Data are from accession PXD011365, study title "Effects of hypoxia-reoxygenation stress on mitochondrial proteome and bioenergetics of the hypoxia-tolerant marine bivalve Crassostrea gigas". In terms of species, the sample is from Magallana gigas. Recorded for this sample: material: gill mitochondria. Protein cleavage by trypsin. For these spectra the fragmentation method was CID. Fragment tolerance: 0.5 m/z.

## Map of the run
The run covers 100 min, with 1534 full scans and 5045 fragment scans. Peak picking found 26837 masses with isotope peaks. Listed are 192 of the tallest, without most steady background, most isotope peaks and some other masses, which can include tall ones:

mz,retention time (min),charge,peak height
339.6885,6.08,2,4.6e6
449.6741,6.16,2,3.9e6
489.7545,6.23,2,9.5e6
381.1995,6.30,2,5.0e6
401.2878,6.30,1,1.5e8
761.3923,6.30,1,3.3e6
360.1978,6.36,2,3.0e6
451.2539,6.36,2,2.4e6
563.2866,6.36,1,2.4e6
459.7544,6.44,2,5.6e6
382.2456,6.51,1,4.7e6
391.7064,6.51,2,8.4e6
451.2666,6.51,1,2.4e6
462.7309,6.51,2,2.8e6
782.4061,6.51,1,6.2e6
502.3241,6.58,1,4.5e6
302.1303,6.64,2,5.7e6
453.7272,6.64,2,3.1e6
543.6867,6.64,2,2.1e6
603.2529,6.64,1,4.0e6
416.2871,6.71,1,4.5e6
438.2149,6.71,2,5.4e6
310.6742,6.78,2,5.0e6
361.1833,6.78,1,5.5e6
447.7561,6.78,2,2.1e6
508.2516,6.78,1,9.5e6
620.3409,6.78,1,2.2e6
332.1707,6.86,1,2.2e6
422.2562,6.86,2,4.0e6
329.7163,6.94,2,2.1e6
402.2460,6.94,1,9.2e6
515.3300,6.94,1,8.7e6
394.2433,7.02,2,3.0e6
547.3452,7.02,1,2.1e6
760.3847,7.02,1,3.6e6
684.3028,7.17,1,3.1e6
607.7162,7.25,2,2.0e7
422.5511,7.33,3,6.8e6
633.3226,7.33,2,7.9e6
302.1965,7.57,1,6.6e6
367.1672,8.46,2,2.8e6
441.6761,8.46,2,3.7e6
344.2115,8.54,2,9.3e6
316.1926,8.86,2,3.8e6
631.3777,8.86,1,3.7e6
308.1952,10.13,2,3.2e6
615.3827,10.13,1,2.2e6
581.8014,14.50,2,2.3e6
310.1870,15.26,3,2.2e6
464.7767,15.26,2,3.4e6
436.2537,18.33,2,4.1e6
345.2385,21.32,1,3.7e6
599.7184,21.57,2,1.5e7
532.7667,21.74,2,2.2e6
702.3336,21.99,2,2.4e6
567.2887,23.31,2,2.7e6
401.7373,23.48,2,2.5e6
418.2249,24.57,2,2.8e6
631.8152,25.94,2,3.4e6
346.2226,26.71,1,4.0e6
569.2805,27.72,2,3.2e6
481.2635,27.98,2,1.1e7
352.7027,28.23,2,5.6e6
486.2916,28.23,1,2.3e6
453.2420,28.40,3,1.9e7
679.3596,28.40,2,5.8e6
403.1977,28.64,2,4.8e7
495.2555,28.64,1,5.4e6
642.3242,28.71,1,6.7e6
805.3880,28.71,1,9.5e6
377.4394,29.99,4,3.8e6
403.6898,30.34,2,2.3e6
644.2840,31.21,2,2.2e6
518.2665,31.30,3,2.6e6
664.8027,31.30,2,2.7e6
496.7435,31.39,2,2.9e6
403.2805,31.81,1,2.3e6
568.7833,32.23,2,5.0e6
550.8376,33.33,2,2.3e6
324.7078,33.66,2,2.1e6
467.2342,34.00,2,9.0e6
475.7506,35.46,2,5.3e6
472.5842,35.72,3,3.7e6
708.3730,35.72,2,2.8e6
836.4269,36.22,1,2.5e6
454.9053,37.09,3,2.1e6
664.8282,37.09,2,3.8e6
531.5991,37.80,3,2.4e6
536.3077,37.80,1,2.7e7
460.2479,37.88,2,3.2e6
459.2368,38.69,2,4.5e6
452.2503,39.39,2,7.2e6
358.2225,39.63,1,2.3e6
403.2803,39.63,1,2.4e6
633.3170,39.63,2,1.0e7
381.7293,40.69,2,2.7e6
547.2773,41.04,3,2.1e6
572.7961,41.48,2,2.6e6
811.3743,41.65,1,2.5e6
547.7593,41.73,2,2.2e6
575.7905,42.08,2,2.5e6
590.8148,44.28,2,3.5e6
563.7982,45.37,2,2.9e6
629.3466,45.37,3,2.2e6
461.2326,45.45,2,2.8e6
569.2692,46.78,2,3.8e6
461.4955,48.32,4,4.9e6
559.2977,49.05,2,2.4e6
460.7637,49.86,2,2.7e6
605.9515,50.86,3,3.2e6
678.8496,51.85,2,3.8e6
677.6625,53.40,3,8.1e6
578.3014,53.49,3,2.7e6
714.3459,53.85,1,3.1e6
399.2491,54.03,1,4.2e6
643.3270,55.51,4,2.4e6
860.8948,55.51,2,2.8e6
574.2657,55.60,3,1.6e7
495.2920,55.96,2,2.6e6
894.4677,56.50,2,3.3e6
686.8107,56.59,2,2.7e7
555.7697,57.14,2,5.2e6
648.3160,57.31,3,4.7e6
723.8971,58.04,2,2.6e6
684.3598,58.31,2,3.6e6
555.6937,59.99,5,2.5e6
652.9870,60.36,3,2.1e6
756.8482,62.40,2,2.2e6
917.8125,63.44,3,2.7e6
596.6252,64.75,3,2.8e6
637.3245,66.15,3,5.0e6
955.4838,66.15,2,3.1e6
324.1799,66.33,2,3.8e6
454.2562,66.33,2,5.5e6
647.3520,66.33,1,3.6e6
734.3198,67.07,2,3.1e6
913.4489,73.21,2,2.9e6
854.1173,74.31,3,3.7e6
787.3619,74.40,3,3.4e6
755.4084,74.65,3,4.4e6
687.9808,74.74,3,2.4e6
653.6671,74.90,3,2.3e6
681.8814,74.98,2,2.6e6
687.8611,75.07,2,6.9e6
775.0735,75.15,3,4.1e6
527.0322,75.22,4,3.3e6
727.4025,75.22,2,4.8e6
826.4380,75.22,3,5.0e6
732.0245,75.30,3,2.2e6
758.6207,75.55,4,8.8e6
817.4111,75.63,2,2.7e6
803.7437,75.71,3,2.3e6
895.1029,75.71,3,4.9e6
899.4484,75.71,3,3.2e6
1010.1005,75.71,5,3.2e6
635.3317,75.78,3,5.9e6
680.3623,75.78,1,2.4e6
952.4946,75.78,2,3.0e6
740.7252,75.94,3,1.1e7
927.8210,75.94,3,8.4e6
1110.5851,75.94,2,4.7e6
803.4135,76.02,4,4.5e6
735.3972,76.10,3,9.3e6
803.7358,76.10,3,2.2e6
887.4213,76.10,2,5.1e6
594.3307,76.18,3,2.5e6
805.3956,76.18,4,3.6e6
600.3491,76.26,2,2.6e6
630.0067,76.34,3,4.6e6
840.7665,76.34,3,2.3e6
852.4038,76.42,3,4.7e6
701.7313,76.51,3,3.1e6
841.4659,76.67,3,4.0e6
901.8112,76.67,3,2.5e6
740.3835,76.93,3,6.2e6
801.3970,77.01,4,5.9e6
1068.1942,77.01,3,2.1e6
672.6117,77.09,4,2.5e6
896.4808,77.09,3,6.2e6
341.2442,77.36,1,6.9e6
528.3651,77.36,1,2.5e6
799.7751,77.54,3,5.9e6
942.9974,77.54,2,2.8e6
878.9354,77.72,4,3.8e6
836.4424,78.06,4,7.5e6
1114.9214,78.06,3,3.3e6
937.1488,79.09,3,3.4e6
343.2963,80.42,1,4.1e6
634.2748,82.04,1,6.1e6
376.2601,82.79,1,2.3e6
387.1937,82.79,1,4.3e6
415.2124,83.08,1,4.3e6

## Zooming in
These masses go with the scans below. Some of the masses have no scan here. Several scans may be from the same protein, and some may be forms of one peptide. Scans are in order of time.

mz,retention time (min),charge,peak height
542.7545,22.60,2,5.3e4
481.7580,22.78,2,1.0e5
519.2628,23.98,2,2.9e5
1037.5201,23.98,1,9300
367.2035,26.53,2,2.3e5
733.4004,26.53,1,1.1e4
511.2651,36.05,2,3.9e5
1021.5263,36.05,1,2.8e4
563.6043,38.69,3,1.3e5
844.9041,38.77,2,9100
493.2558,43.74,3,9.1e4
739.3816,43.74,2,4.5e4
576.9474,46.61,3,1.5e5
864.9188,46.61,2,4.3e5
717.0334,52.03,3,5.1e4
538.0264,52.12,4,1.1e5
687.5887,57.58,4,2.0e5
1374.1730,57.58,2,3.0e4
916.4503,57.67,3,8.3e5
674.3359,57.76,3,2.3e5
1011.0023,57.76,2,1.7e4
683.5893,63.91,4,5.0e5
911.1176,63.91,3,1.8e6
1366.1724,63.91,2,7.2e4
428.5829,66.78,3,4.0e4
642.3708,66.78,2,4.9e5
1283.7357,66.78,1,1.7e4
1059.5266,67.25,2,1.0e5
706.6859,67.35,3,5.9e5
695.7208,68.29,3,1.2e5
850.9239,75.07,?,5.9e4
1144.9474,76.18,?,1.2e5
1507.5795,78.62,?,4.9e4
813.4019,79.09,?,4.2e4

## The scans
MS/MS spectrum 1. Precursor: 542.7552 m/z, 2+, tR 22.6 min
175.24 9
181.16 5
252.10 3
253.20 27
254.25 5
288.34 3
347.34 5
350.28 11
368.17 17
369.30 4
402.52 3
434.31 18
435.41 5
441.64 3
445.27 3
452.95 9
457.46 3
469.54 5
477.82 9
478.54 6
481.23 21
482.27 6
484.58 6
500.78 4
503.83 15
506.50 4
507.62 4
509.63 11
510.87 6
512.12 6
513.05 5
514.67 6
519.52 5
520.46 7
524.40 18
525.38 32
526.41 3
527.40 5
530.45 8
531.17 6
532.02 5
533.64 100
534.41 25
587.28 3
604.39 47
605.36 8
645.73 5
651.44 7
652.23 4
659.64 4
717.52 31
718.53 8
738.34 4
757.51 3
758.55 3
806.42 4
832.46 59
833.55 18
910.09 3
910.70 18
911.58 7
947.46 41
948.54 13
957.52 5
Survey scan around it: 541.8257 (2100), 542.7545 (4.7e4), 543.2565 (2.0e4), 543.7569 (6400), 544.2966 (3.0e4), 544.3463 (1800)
Proposed peptides:
- HDDIGLSGDR (prob. 99%)
Protein: Uncharacterized protein (CGI_10025210, K1QDU1, Magallana gigas)
Fragment annotation: 175.24 y1; 347.34 y3; 434.31 y4; 604.39 y6; 717.52 y7; 832.46 y8; 947.46 y9; 253.20 b2; 368.17 b3; 481.23 b4; 651.44 b6; 738.34 b7; 587.28 y6-NH3; 350.28 b3-H2O or y7-H2O²⁺; 533.64 prec-H2O²⁺; 369.30 b3 iso1; 435.41 y4 iso1; 482.27 b4 iso1; 605.36 y6 iso1; 718.53 y7 iso1; 833.55 y8 iso1; 948.54 y9 iso1

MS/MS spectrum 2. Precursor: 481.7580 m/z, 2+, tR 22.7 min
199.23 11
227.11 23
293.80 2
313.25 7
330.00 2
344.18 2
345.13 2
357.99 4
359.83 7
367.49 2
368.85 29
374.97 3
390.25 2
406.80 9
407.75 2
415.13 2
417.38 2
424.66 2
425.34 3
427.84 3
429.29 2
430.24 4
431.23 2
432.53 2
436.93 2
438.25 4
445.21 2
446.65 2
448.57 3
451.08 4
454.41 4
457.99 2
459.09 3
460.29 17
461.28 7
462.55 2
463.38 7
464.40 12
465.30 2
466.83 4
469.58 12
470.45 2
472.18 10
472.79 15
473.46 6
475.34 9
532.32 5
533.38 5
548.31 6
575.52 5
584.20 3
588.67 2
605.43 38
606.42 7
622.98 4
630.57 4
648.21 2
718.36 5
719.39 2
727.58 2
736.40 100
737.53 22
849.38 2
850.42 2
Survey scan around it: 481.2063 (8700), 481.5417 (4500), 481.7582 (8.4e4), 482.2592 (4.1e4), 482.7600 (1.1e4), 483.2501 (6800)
Proposed peptides:
- ILMGSANTR (prob. 99%)
Protein: Uncharacterized protein (CGI_10025210, K1QDU1, Magallana gigas)
Fragment annotation: 390.25 y3; 548.31 y5; 605.43 y6; 736.40 y7; 368.85 y7²⁺; 849.38 y8; 227.11 b2; 718.36 y7-H2O; 199.23 a2; 472.79 prec-H2O²⁺; 606.42 y6 iso1; 737.53 y7 iso1; 850.42 y8 iso1

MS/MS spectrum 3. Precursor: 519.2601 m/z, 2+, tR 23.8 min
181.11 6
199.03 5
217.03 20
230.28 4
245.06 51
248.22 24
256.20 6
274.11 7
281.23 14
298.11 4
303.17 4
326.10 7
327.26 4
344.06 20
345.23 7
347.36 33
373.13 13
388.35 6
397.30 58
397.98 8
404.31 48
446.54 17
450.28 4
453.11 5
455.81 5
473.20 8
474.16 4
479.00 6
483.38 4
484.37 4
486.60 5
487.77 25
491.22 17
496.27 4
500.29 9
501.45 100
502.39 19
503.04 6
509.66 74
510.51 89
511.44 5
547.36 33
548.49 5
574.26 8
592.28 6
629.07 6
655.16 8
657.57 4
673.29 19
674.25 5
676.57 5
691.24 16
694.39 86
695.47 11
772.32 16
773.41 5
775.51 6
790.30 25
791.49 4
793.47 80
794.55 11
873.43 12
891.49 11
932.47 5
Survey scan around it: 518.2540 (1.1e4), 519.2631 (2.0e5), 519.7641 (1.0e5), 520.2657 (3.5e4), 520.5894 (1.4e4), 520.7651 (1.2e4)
Proposed peptides:
- DEVM[+15.9949]TVVTK (prob. 90%)
Protein: NADH dehydrogenase [ubiquinone] 1 alpha subcomplex subunit 2 (A0A8W8LC85, Magallana gigas)
Fragment annotation: 248.22 y2; 347.36 y3; 547.36 y5; 694.39 y6; 793.47 y7; 397.30 y7²⁺; 245.06 b2; 344.06 b3; 491.22 b4; 592.28 b5; 691.24 b6; 790.30 b7; 891.49 b8; 775.51 y7-H2O; 326.10 b3-H2O; 473.20 b4-H2O; 574.26 b5-H2O; 673.29 b6-H2O; 772.32 b7-H2O; 873.43 b8-H2O; 217.03 a2; 510.51 prec-H2O²⁺; 548.49 y5 iso1; 674.25 b6-H2O iso1; 695.47 y6 iso1; 773.41 b7-H2O iso1; 791.49 b7 iso1; 794.55 y7 iso1

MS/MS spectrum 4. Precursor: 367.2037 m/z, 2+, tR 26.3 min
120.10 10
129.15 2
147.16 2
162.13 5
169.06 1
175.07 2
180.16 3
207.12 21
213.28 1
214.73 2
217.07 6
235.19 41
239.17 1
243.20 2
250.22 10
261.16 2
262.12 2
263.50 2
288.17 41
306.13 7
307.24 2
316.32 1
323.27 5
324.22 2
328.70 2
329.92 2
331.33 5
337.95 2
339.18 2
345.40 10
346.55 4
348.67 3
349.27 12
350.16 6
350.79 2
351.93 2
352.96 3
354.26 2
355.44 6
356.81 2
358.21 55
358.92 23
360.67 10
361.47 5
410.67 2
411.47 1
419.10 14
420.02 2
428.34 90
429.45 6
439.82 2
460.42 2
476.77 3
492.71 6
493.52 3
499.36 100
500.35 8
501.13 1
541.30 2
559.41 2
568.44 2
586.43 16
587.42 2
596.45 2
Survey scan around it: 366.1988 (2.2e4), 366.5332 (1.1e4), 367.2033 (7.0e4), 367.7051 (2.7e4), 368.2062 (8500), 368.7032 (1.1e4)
Proposed peptides:
- FSAPGVR (prob. 99%)
Protein: Uncharacterized protein (CGI_10025210, K1QDU1, Magallana gigas)
Fragment annotation: 331.33 y3; 428.34 y4; 214.73 y4²⁺; 499.36 y5; 250.22 y5²⁺; 586.43 y6; 235.19 b2; 306.13 b3; 217.07 b2-H2O; 288.17 b3-H2O; 207.12 a2; 358.21 prec-H2O²⁺; 429.45 y4 iso1; 500.35 y5 iso1; 587.42 y6 iso1

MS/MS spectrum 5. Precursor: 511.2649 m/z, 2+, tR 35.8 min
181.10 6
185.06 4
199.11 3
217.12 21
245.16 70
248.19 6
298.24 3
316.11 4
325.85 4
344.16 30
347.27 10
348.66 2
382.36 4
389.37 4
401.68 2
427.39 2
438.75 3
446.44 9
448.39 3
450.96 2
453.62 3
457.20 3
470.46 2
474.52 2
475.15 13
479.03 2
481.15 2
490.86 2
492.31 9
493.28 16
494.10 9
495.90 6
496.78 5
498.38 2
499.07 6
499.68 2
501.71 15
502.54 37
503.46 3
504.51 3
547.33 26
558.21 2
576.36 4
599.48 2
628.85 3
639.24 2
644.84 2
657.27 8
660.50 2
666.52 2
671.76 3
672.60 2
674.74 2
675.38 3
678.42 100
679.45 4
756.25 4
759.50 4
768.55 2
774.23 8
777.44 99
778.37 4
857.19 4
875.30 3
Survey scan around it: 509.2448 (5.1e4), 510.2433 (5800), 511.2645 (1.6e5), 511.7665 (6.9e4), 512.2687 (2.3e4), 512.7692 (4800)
Against scan 3, this peptide measures about 15.99 Da lighter. Shared peaks include that scan's b2, b3, y2, y3 and y5. Shifted by that mass: that scan's b4 to 475.15, b5 to 576.36, b6 to 675.38, y6 to 678.42, y7 to 777.44.
Proposed peptides:
- DEVMTVVTK (prob. 99%)
Protein: NADH dehydrogenase [ubiquinone] 1 alpha subcomplex subunit 2 (A0A8W8LC85, Magallana gigas)
Fragment annotation: 248.19 y2; 347.27 y3; 446.44 y4; 547.33 y5; 678.42 y6; 777.44 y7; 245.16 b2; 344.16 b3; 475.15 b4; 576.36 b5; 675.38 b6; 759.50 y7-H2O; 457.20 b4-H2O; 558.21 b5-H2O; 657.27 b6-H2O; 217.12 a2; 316.11 a3; 502.54 prec-H2O²⁺; 679.45 y6 iso1; 778.37 y7 iso1

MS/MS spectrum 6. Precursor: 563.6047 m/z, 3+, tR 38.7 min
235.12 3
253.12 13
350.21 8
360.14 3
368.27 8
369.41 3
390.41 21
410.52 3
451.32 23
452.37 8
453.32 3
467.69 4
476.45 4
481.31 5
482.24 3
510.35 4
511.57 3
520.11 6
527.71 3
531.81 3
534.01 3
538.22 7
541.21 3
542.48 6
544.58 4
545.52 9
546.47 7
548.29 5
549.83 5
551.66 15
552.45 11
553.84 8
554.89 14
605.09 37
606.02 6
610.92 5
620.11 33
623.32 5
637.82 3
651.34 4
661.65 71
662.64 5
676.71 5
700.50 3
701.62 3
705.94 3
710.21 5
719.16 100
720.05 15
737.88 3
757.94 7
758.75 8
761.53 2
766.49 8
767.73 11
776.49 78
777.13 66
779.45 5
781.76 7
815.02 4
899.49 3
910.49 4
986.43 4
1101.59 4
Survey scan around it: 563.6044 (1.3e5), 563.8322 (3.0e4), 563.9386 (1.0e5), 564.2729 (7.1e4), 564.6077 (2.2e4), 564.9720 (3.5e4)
Against scan 1, the neutral mass is about 604.30 Da heavier. The peaks in common include scan 1's b2, b3, b4 and b6. Shifted by that mass: that scan's y1 to 779.45 (y6 here).
Proposed peptides:
- HDDIGLSGDRGDLYR (prob. 99%)
Protein: Uncharacterized protein (CGI_10025210, K1QDU1, Magallana gigas)
Fragment annotation: 451.32 y3; 623.32 y5; 779.45 y6; 390.41 y6²⁺; 476.45 y8²⁺; 605.09 y11²⁺; 661.65 y12²⁺; 719.16 y13²⁺; 776.49 y14²⁺; 253.12 b2; 368.27 b3; 481.31 b4; 538.22 b5; 651.34 b6; 910.49 b9; 534.01 b10²⁺; 620.11 b12²⁺; 757.94 b14²⁺; 548.29 y4-H2O; 761.53 y6-H2O; 235.12 b2-H2O; 767.73 y14-H2O²⁺ or y14-NH3²⁺; 369.41 b3 iso1; 452.37 y3 iso1

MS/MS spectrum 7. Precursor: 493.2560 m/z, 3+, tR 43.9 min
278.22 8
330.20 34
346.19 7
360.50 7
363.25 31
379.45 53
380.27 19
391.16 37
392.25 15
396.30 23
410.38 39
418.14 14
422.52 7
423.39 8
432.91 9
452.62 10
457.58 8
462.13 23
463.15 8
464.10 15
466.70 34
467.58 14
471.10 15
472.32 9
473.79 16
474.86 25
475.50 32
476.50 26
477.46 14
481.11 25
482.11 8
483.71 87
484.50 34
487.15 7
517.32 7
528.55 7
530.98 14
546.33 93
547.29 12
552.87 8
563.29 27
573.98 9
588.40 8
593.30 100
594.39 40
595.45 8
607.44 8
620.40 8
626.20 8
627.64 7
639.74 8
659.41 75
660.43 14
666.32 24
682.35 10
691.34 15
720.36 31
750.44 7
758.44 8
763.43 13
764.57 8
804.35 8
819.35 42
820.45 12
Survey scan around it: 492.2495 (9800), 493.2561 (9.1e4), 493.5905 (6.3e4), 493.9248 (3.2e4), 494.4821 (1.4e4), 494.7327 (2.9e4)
Proposed peptides:
- AKFDEEVLQDGVK (prob. 99%)
Protein: Iron-sulfur cluster assembly 1 homolog, mitochondrial (CGI_10014646, K1P9S4, Magallana gigas)
Fragment annotation: 418.14 y4; 546.33 y5; 659.41 y6; 330.20 y6²⁺; 758.44 y7; 639.74 y11²⁺; 720.36 b6; 819.35 b7; 410.38 b7²⁺; 466.70 b8²⁺; 530.98 b9²⁺; 588.40 b10²⁺; 666.32 b12²⁺; 563.29 a5; 547.29 y5 iso1; 660.43 y6 iso1; 820.45 b7 iso1

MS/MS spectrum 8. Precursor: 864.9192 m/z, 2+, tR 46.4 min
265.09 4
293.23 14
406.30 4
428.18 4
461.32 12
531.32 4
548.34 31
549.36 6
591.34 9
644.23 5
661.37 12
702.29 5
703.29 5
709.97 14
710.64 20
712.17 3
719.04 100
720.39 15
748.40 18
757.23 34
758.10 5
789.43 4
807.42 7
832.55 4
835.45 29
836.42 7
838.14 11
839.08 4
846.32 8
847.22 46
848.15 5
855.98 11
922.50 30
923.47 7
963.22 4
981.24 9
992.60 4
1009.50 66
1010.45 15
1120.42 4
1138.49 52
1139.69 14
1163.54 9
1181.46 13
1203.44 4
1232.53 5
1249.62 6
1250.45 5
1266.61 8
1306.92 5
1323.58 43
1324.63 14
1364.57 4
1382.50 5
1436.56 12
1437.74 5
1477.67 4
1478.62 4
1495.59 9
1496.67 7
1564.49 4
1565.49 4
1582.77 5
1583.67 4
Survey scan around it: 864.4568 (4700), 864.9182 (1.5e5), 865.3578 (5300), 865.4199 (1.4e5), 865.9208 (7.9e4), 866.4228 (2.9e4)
Proposed peptides:
- YELGQESSSSLSNLSK (prob. 99%)
Protein: NADH dehydrogenase [ubiquinone] 1 alpha subcomplex subunit 2 (A0A8W8LC85, Magallana gigas)
Fragment annotation: 461.32 y4; 548.34 y5; 661.37 y6; 748.40 y7; 835.45 y8; 922.50 y9; 1009.50 y10; 1138.49 y11; 1266.61 y12; 1323.58 y13; 1436.56 y14; 719.04 y14²⁺; 293.23 b2; 406.30 b3; 591.34 b5; 720.39 b6; 807.42 b7; 981.24 b9; 1181.46 b11; 1382.50 b13; 1495.59 b14; 1582.77 b15; 531.32 y5-NH3; 644.23 y6-NH3; 992.60 y10-NH3; 1120.42 y11-H2O; 1249.62 y12-NH3; 709.97 y14-H2O²⁺; 702.29 b6-H2O; 789.43 b7-H2O; 1163.54 b11-H2O; 1364.57 b13-H2O; 1477.67 b14-H2O; 265.09 a2; 855.98 prec-H2O²⁺; 549.36 y5 iso1; 836.42 y8 iso1; 923.47 y9 iso1; 1010.45 y10 iso1; 1324.63 y13 iso1; 1437.74 y14 iso1; 1496.67 b14 iso1; 1583.67 b15 iso1

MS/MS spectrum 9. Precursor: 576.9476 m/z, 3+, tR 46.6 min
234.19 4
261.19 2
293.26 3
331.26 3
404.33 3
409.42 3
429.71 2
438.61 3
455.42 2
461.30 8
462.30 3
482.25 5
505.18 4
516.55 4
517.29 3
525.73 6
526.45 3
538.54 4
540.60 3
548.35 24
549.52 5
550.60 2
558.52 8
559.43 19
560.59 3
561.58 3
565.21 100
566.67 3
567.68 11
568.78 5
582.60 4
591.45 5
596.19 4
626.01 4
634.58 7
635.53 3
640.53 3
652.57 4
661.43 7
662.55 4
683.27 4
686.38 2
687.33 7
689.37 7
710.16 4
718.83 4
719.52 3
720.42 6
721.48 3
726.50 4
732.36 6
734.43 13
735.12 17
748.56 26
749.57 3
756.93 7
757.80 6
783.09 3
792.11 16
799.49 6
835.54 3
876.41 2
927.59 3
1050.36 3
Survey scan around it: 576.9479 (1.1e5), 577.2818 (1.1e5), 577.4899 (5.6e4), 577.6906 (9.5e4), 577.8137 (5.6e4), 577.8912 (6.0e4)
The same neutral mass as scan 8, at another charge and at about the same time. Recurring here: that scan's b2, b6, y4, y5, y6 and y8.
Proposed peptides:
- YELGQESSSSLSNLSK (prob. 99%)
Protein: NADH dehydrogenase [ubiquinone] 1 alpha subcomplex subunit 2 (A0A8W8LC85, Magallana gigas)
Fragment annotation: 234.19 y2; 461.30 y4; 548.35 y5; 661.43 y6; 835.54 y8; 293.26 b2; 720.42 b6; 792.11 b15²⁺; 876.41 b8-H2O; 748.56 y7 or b14²⁺; 462.30 y4 iso1; 549.52 y5 iso1; 721.48 b6 iso1

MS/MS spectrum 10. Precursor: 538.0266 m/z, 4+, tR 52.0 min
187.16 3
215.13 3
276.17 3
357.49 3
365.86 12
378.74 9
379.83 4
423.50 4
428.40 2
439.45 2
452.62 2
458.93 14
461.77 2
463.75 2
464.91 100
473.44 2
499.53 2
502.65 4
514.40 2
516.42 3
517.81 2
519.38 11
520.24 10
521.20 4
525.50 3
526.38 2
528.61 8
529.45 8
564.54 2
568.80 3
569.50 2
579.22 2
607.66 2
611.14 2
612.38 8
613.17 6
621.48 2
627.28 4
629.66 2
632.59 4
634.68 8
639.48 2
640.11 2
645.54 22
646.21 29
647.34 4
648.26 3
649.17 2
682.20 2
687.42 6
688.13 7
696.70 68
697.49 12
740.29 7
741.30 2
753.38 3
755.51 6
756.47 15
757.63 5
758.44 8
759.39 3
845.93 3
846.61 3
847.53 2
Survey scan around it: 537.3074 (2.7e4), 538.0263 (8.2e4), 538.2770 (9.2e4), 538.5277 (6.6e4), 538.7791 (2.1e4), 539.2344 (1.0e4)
Proposed peptides:
- TLDEWLPASVDM[+15.9949]KPSTSKK (prob. 99%)
Protein: MICOS complex subunit MIC13 (A0A8W8P1Z6, Magallana gigas)
Fragment annotation: 519.38 y9²⁺; 568.80 y10²⁺; 612.38 y11²⁺; 696.70 y13²⁺; 464.91 y13³⁺; 845.93 y15²⁺; 215.13 b2; 758.44 b6; 627.28 b5-H2O; 187.16 a2; 759.39 b6 iso1

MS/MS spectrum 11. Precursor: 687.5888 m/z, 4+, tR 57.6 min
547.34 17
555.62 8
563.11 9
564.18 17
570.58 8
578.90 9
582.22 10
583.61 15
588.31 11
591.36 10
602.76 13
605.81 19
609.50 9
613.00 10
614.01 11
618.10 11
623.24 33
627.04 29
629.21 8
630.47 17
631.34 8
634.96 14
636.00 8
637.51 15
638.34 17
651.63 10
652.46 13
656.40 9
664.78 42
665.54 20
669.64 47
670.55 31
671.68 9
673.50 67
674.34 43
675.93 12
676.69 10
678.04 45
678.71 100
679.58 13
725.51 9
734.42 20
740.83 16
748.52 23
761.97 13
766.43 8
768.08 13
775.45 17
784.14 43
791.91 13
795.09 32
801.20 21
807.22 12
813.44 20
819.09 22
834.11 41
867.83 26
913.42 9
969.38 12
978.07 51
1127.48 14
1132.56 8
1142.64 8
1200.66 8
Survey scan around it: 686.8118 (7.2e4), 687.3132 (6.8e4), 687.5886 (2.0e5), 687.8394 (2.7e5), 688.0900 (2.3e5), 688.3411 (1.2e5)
Proposed peptides:
- YELGQESSSSLSNLSKDEVM[+15.9949]TVVTK (prob. 99%)
Protein: NADH dehydrogenase [ubiquinone] 1 alpha subcomplex subunit 2 (A0A8W8LC85, Magallana gigas)
Fragment annotation: 547.34 y5; 784.14 y14²⁺; 591.36 b5; 807.22 b7; 634.96 b12²⁺; 748.52 b14²⁺; 791.91 b15²⁺; 913.42 b17²⁺; 978.07 b18²⁺

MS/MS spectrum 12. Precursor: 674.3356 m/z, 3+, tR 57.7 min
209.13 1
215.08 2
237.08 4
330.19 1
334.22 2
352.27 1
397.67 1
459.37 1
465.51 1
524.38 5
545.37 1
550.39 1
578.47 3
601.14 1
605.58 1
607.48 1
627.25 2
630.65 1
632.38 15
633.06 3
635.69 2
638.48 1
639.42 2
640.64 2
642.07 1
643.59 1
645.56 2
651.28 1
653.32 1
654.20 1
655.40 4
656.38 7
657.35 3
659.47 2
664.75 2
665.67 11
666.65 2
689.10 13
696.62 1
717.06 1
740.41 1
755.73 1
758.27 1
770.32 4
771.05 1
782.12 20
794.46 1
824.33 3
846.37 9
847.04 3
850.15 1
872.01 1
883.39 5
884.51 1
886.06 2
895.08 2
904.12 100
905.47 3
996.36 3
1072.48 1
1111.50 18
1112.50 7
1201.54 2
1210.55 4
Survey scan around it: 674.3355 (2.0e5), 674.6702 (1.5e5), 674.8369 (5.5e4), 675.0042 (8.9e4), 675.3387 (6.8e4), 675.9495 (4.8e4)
Relative to scan 10, this peptide measures about 128.09 Da lighter. Shared peaks include that scan's b2. Shifted by that mass, divided by the ion's charge: that scan's y13²⁺ to 632.38 (y12²⁺ here), y15²⁺ to 782.12 (y14²⁺ here).
Proposed peptides:
- TLDEWLPASVDM[+15.9949]KPSTSK (prob. 90%)
Protein: MICOS complex subunit MIC13 (A0A8W8P1Z6, Magallana gigas)
Fragment annotation: 632.38 y12²⁺; 689.10 y13²⁺; 782.12 y14²⁺; 846.37 y15²⁺; 904.12 y16²⁺; 215.08 b2

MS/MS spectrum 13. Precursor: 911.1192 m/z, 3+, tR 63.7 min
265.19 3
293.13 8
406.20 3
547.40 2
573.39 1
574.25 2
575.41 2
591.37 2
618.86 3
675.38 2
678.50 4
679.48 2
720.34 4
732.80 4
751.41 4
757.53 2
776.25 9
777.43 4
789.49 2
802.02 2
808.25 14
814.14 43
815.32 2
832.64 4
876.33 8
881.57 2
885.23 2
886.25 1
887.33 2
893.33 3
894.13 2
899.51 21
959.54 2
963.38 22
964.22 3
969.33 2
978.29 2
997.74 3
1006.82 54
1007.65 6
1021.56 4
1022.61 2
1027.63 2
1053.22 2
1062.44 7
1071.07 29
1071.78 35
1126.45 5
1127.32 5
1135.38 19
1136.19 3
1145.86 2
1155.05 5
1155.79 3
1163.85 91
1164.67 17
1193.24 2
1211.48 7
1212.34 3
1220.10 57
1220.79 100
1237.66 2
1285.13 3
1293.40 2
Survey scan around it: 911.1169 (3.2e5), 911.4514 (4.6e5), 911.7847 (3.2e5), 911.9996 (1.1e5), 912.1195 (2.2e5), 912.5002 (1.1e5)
Relative to scan 11, the neutral mass is about 15.99 Da lighter. The peaks in common include that scan's b5, b18²⁺ and y5.
Proposed peptides:
- YELGQESSSSLSNLSKDEVMTVVTK (prob. 99%)
Protein: NADH dehydrogenase [ubiquinone] 1 alpha subcomplex subunit 2 (A0A8W8LC85, Magallana gigas)
Fragment annotation: 547.40 y5; 678.50 y6; 1021.56 y9; 618.86 y11²⁺; 675.38 y12²⁺; 832.64 y15²⁺; 1006.82 y19²⁺; 1071.07 y20²⁺; 1135.38 y21²⁺; 1163.85 y22²⁺; 1220.10 y23²⁺; 814.14 y23³⁺; 293.13 b2; 406.20 b3; 591.37 b5; 720.34 b6; 978.29 b18²⁺; 1027.63 b19²⁺; 574.25 b5-NH3; 265.19 a2; 776.25 y14²⁺ or y22³⁺; 876.33 y16²⁺ or b8-H2O; 963.38 b9-H2O or y18²⁺; 679.48 y6 iso1; 1022.61 y9 iso1

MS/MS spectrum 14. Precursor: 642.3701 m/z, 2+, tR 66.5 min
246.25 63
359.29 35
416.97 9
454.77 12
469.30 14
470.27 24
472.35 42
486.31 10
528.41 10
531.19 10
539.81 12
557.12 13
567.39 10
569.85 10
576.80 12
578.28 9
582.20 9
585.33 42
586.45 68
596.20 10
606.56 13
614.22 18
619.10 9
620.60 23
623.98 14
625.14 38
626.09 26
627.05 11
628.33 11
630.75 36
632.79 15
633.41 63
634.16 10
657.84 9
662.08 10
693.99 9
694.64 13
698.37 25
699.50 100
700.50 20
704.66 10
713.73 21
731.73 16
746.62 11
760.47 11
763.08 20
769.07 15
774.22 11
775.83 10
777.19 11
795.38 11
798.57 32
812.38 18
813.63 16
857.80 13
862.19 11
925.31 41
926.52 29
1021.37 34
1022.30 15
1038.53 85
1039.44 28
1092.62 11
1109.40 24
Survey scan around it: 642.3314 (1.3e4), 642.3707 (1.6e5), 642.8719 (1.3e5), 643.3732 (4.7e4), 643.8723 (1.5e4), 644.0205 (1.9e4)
Proposed peptides:
- IDEQVLNILAR (prob. 99%)
Protein: Uncharacterized protein (CGI_10025210, K1QDU1, Magallana gigas)
Fragment annotation: 246.25 y2; 359.29 y3; 472.35 y4; 586.45 y5; 699.50 y6; 798.57 y7; 528.41 y9²⁺; 486.31 b4; 585.33 b5; 698.37 b6; 812.38 b7; 925.31 b8; 1038.53 b9; 469.30 b4-NH3; 567.39 b5-H2O; 795.38 b7-NH3; 1092.62 b10-NH3; 633.41 prec-H2O²⁺; 700.50 y6 iso1; 1039.44 b9 iso1

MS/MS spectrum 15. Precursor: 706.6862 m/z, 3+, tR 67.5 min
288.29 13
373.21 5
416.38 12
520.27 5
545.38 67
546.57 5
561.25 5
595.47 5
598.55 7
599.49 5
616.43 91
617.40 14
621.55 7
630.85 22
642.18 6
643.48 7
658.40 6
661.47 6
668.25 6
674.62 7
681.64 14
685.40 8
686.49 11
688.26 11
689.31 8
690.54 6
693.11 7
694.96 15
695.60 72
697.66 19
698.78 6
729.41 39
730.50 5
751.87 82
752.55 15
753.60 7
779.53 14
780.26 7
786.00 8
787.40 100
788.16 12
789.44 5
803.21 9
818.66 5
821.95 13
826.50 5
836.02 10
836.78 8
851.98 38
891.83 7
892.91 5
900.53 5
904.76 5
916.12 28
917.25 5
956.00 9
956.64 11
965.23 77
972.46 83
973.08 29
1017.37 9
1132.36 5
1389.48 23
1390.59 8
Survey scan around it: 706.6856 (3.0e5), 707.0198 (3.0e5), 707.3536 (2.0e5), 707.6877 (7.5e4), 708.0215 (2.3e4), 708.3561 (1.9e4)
Proposed peptides:
- [+42.0106]-M[+15.9949]EEIQNLTDKELAEQLR (prob. 99%)
Protein: LEM domain-containing protein (A0A8W8LRI5, Magallana gigas)
Fragment annotation: 288.29 y2; 416.38 y3; 545.38 y4; 616.43 y5; 729.41 y6; 658.40 y11²⁺; 779.53 y13²⁺; 836.02 y14²⁺; 900.53 y15²⁺; 965.23 y16²⁺; 561.25 b4; 803.21 b6; 1017.37 b8; 1132.36 b9; 630.85 b10²⁺; 1389.48 b11; 695.60 b11²⁺; 751.87 b12²⁺; 787.40 b13²⁺; 851.98 b14²⁺; 916.12 b15²⁺; 972.46 b16²⁺; 598.55 y5-H2O; 956.00 y16-H2O²⁺; 686.49 b11-H2O²⁺; 546.57 y4 iso1; 617.40 y5 iso1; 730.50 y6 iso1; 1390.59 b11 iso1

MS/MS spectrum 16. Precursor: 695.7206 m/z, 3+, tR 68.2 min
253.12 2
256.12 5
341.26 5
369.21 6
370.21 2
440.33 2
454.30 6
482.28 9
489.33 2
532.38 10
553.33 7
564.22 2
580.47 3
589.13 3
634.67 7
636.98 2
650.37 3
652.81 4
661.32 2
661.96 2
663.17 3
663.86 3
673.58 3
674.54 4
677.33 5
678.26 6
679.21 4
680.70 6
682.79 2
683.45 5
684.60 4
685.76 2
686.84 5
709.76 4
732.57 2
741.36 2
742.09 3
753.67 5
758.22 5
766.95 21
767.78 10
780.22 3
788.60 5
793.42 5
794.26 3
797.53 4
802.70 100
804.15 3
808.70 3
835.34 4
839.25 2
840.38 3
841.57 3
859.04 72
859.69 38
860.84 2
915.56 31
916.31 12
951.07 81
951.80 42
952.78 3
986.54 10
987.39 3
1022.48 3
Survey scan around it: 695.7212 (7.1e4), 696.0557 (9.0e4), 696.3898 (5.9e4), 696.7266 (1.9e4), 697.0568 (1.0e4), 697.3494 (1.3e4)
Proposed peptides:
- LAALLANELLSEDKDITQK (prob. 99%)
Protein: Latrophilin-3 (CGI_10005862, K1QG45, Magallana gigas)
Fragment annotation: 489.33 y4; 532.38 y9²⁺; 766.95 y13²⁺; 802.70 y14²⁺; 859.04 y15²⁺; 915.56 y16²⁺; 951.07 y17²⁺; 986.54 y18²⁺; 256.12 b3; 369.21 b4; 482.28 b5; 553.33 b6; 1022.48 b10; 650.37 b7-NH3; 370.21 b4 iso1

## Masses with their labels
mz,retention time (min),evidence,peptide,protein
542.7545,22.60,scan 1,HDDIGLSGDR,Uncharacterized protein (K1QDU1)
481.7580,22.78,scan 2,ILMGSANTR,Uncharacterized protein (K1QDU1)
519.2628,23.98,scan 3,DEVM[+15.9949]TVVTK,NADH dehydrogenase [ubiquinone] 1 alpha subcomplex subunit 2 (A0A8W8LC85)
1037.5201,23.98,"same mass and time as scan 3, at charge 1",DEVM[+15.9949]TVVTK,NADH dehydrogenase [ubiquinone] 1 alpha subcomplex subunit 2 (A0A8W8LC85)
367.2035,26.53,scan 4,FSAPGVR,Uncharacterized protein (K1QDU1)
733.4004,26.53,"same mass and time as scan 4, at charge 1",FSAPGVR,Uncharacterized protein (K1QDU1)
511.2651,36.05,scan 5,DEVMTVVTK,NADH dehydrogenase [ubiquinone] 1 alpha subcomplex subunit 2 (A0A8W8LC85)
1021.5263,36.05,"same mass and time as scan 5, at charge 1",DEVMTVVTK,NADH dehydrogenase [ubiquinone] 1 alpha subcomplex subunit 2 (A0A8W8LC85)
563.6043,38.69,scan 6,HDDIGLSGDRGDLYR,Uncharacterized protein (K1QDU1)
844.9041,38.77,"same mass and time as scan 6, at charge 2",HDDIGLSGDRGDLYR,Uncharacterized protein (K1QDU1)
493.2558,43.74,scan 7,AKFDEEVLQDGVK,"Iron-sulfur cluster assembly 1 homolog, mitochondrial (K1P9S4)"
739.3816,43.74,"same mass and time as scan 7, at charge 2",AKFDEEVLQDGVK,"Iron-sulfur cluster assembly 1 homolog, mitochondrial (K1P9S4)"
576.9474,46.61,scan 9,YELGQESSSSLSNLSK,NADH dehydrogenase [ubiquinone] 1 alpha subcomplex subunit 2 (A0A8W8LC85)
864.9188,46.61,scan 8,YELGQESSSSLSNLSK,NADH dehydrogenase [ubiquinone] 1 alpha subcomplex subunit 2 (A0A8W8LC85)
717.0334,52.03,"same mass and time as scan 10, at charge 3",TLDEWLPASVDM[+15.9949]KPSTSKK,MICOS complex subunit MIC13 (A0A8W8P1Z6)
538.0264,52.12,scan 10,TLDEWLPASVDM[+15.9949]KPSTSKK,MICOS complex subunit MIC13 (A0A8W8P1Z6)
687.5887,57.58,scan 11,YELGQESSSSLSNLSKDEVM[+15.9949]TVVTK,NADH dehydrogenase [ubiquinone] 1 alpha subcomplex subunit 2 (A0A8W8LC85)
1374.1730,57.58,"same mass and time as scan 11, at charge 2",YELGQESSSSLSNLSKDEVM[+15.9949]TVVTK,NADH dehydrogenase [ubiquinone] 1 alpha subcomplex subunit 2 (A0A8W8LC85)
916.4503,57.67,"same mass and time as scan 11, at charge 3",YELGQESSSSLSNLSKDEVM[+15.9949]TVVTK,NADH dehydrogenase [ubiquinone] 1 alpha subcomplex subunit 2 (A0A8W8LC85)
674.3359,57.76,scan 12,TLDEWLPASVDM[+15.9949]KPSTSK,MICOS complex subunit MIC13 (A0A8W8P1Z6)
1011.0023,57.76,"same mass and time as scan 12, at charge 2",TLDEWLPASVDM[+15.9949]KPSTSK,MICOS complex subunit MIC13 (A0A8W8P1Z6)
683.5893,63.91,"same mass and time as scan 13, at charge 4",YELGQESSSSLSNLSKDEVMTVVTK,NADH dehydrogenase [ubiquinone] 1 alpha subcomplex subunit 2 (A0A8W8LC85)
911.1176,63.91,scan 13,YELGQESSSSLSNLSKDEVMTVVTK,NADH dehydrogenase [ubiquinone] 1 alpha subcomplex subunit 2 (A0A8W8LC85)
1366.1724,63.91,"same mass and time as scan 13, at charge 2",YELGQESSSSLSNLSKDEVMTVVTK,NADH dehydrogenase [ubiquinone] 1 alpha subcomplex subunit 2 (A0A8W8LC85)
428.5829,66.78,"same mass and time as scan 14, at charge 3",IDEQVLNILAR,Uncharacterized protein (K1QDU1)
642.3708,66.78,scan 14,IDEQVLNILAR,Uncharacterized protein (K1QDU1)
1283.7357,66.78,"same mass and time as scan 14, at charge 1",IDEQVLNILAR,Uncharacterized protein (K1QDU1)
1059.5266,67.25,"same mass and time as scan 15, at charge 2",[+42.0106]-M[+15.9949]EEIQNLTDKELAEQLR,LEM domain-containing protein (A0A8W8LRI5)
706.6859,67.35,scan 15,[+42.0106]-M[+15.9949]EEIQNLTDKELAEQLR,LEM domain-containing protein (A0A8W8LRI5)
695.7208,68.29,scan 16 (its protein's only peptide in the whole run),LAALLANELLSEDKDITQK,Latrophilin-3 (K1QG45) (rests on one peptide)
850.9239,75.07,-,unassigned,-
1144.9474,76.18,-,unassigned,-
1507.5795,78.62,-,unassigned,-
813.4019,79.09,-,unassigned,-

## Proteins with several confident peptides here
- Scans 1, 2, 4, 6 and 14: 5 peptides of Uncharacterized protein (CGI_10025210, K1QDU1, Magallana gigas). These scans cover residues 123-137 and 175-201 of its 206 residues.
- Scans 3, 5, 8, 9, 11 and 13: 3 peptides of NADH dehydrogenase [ubiquinone] 1 alpha subcomplex subunit 2 (A0A8W8LC85, Magallana gigas). These scans cover residues 68-92 of its 96 residues.
- Scans 10 and 12: 2 peptides of MICOS complex subunit MIC13 (A0A8W8P1Z6, Magallana gigas). These scans cover residues 45-63 of its 251 residues.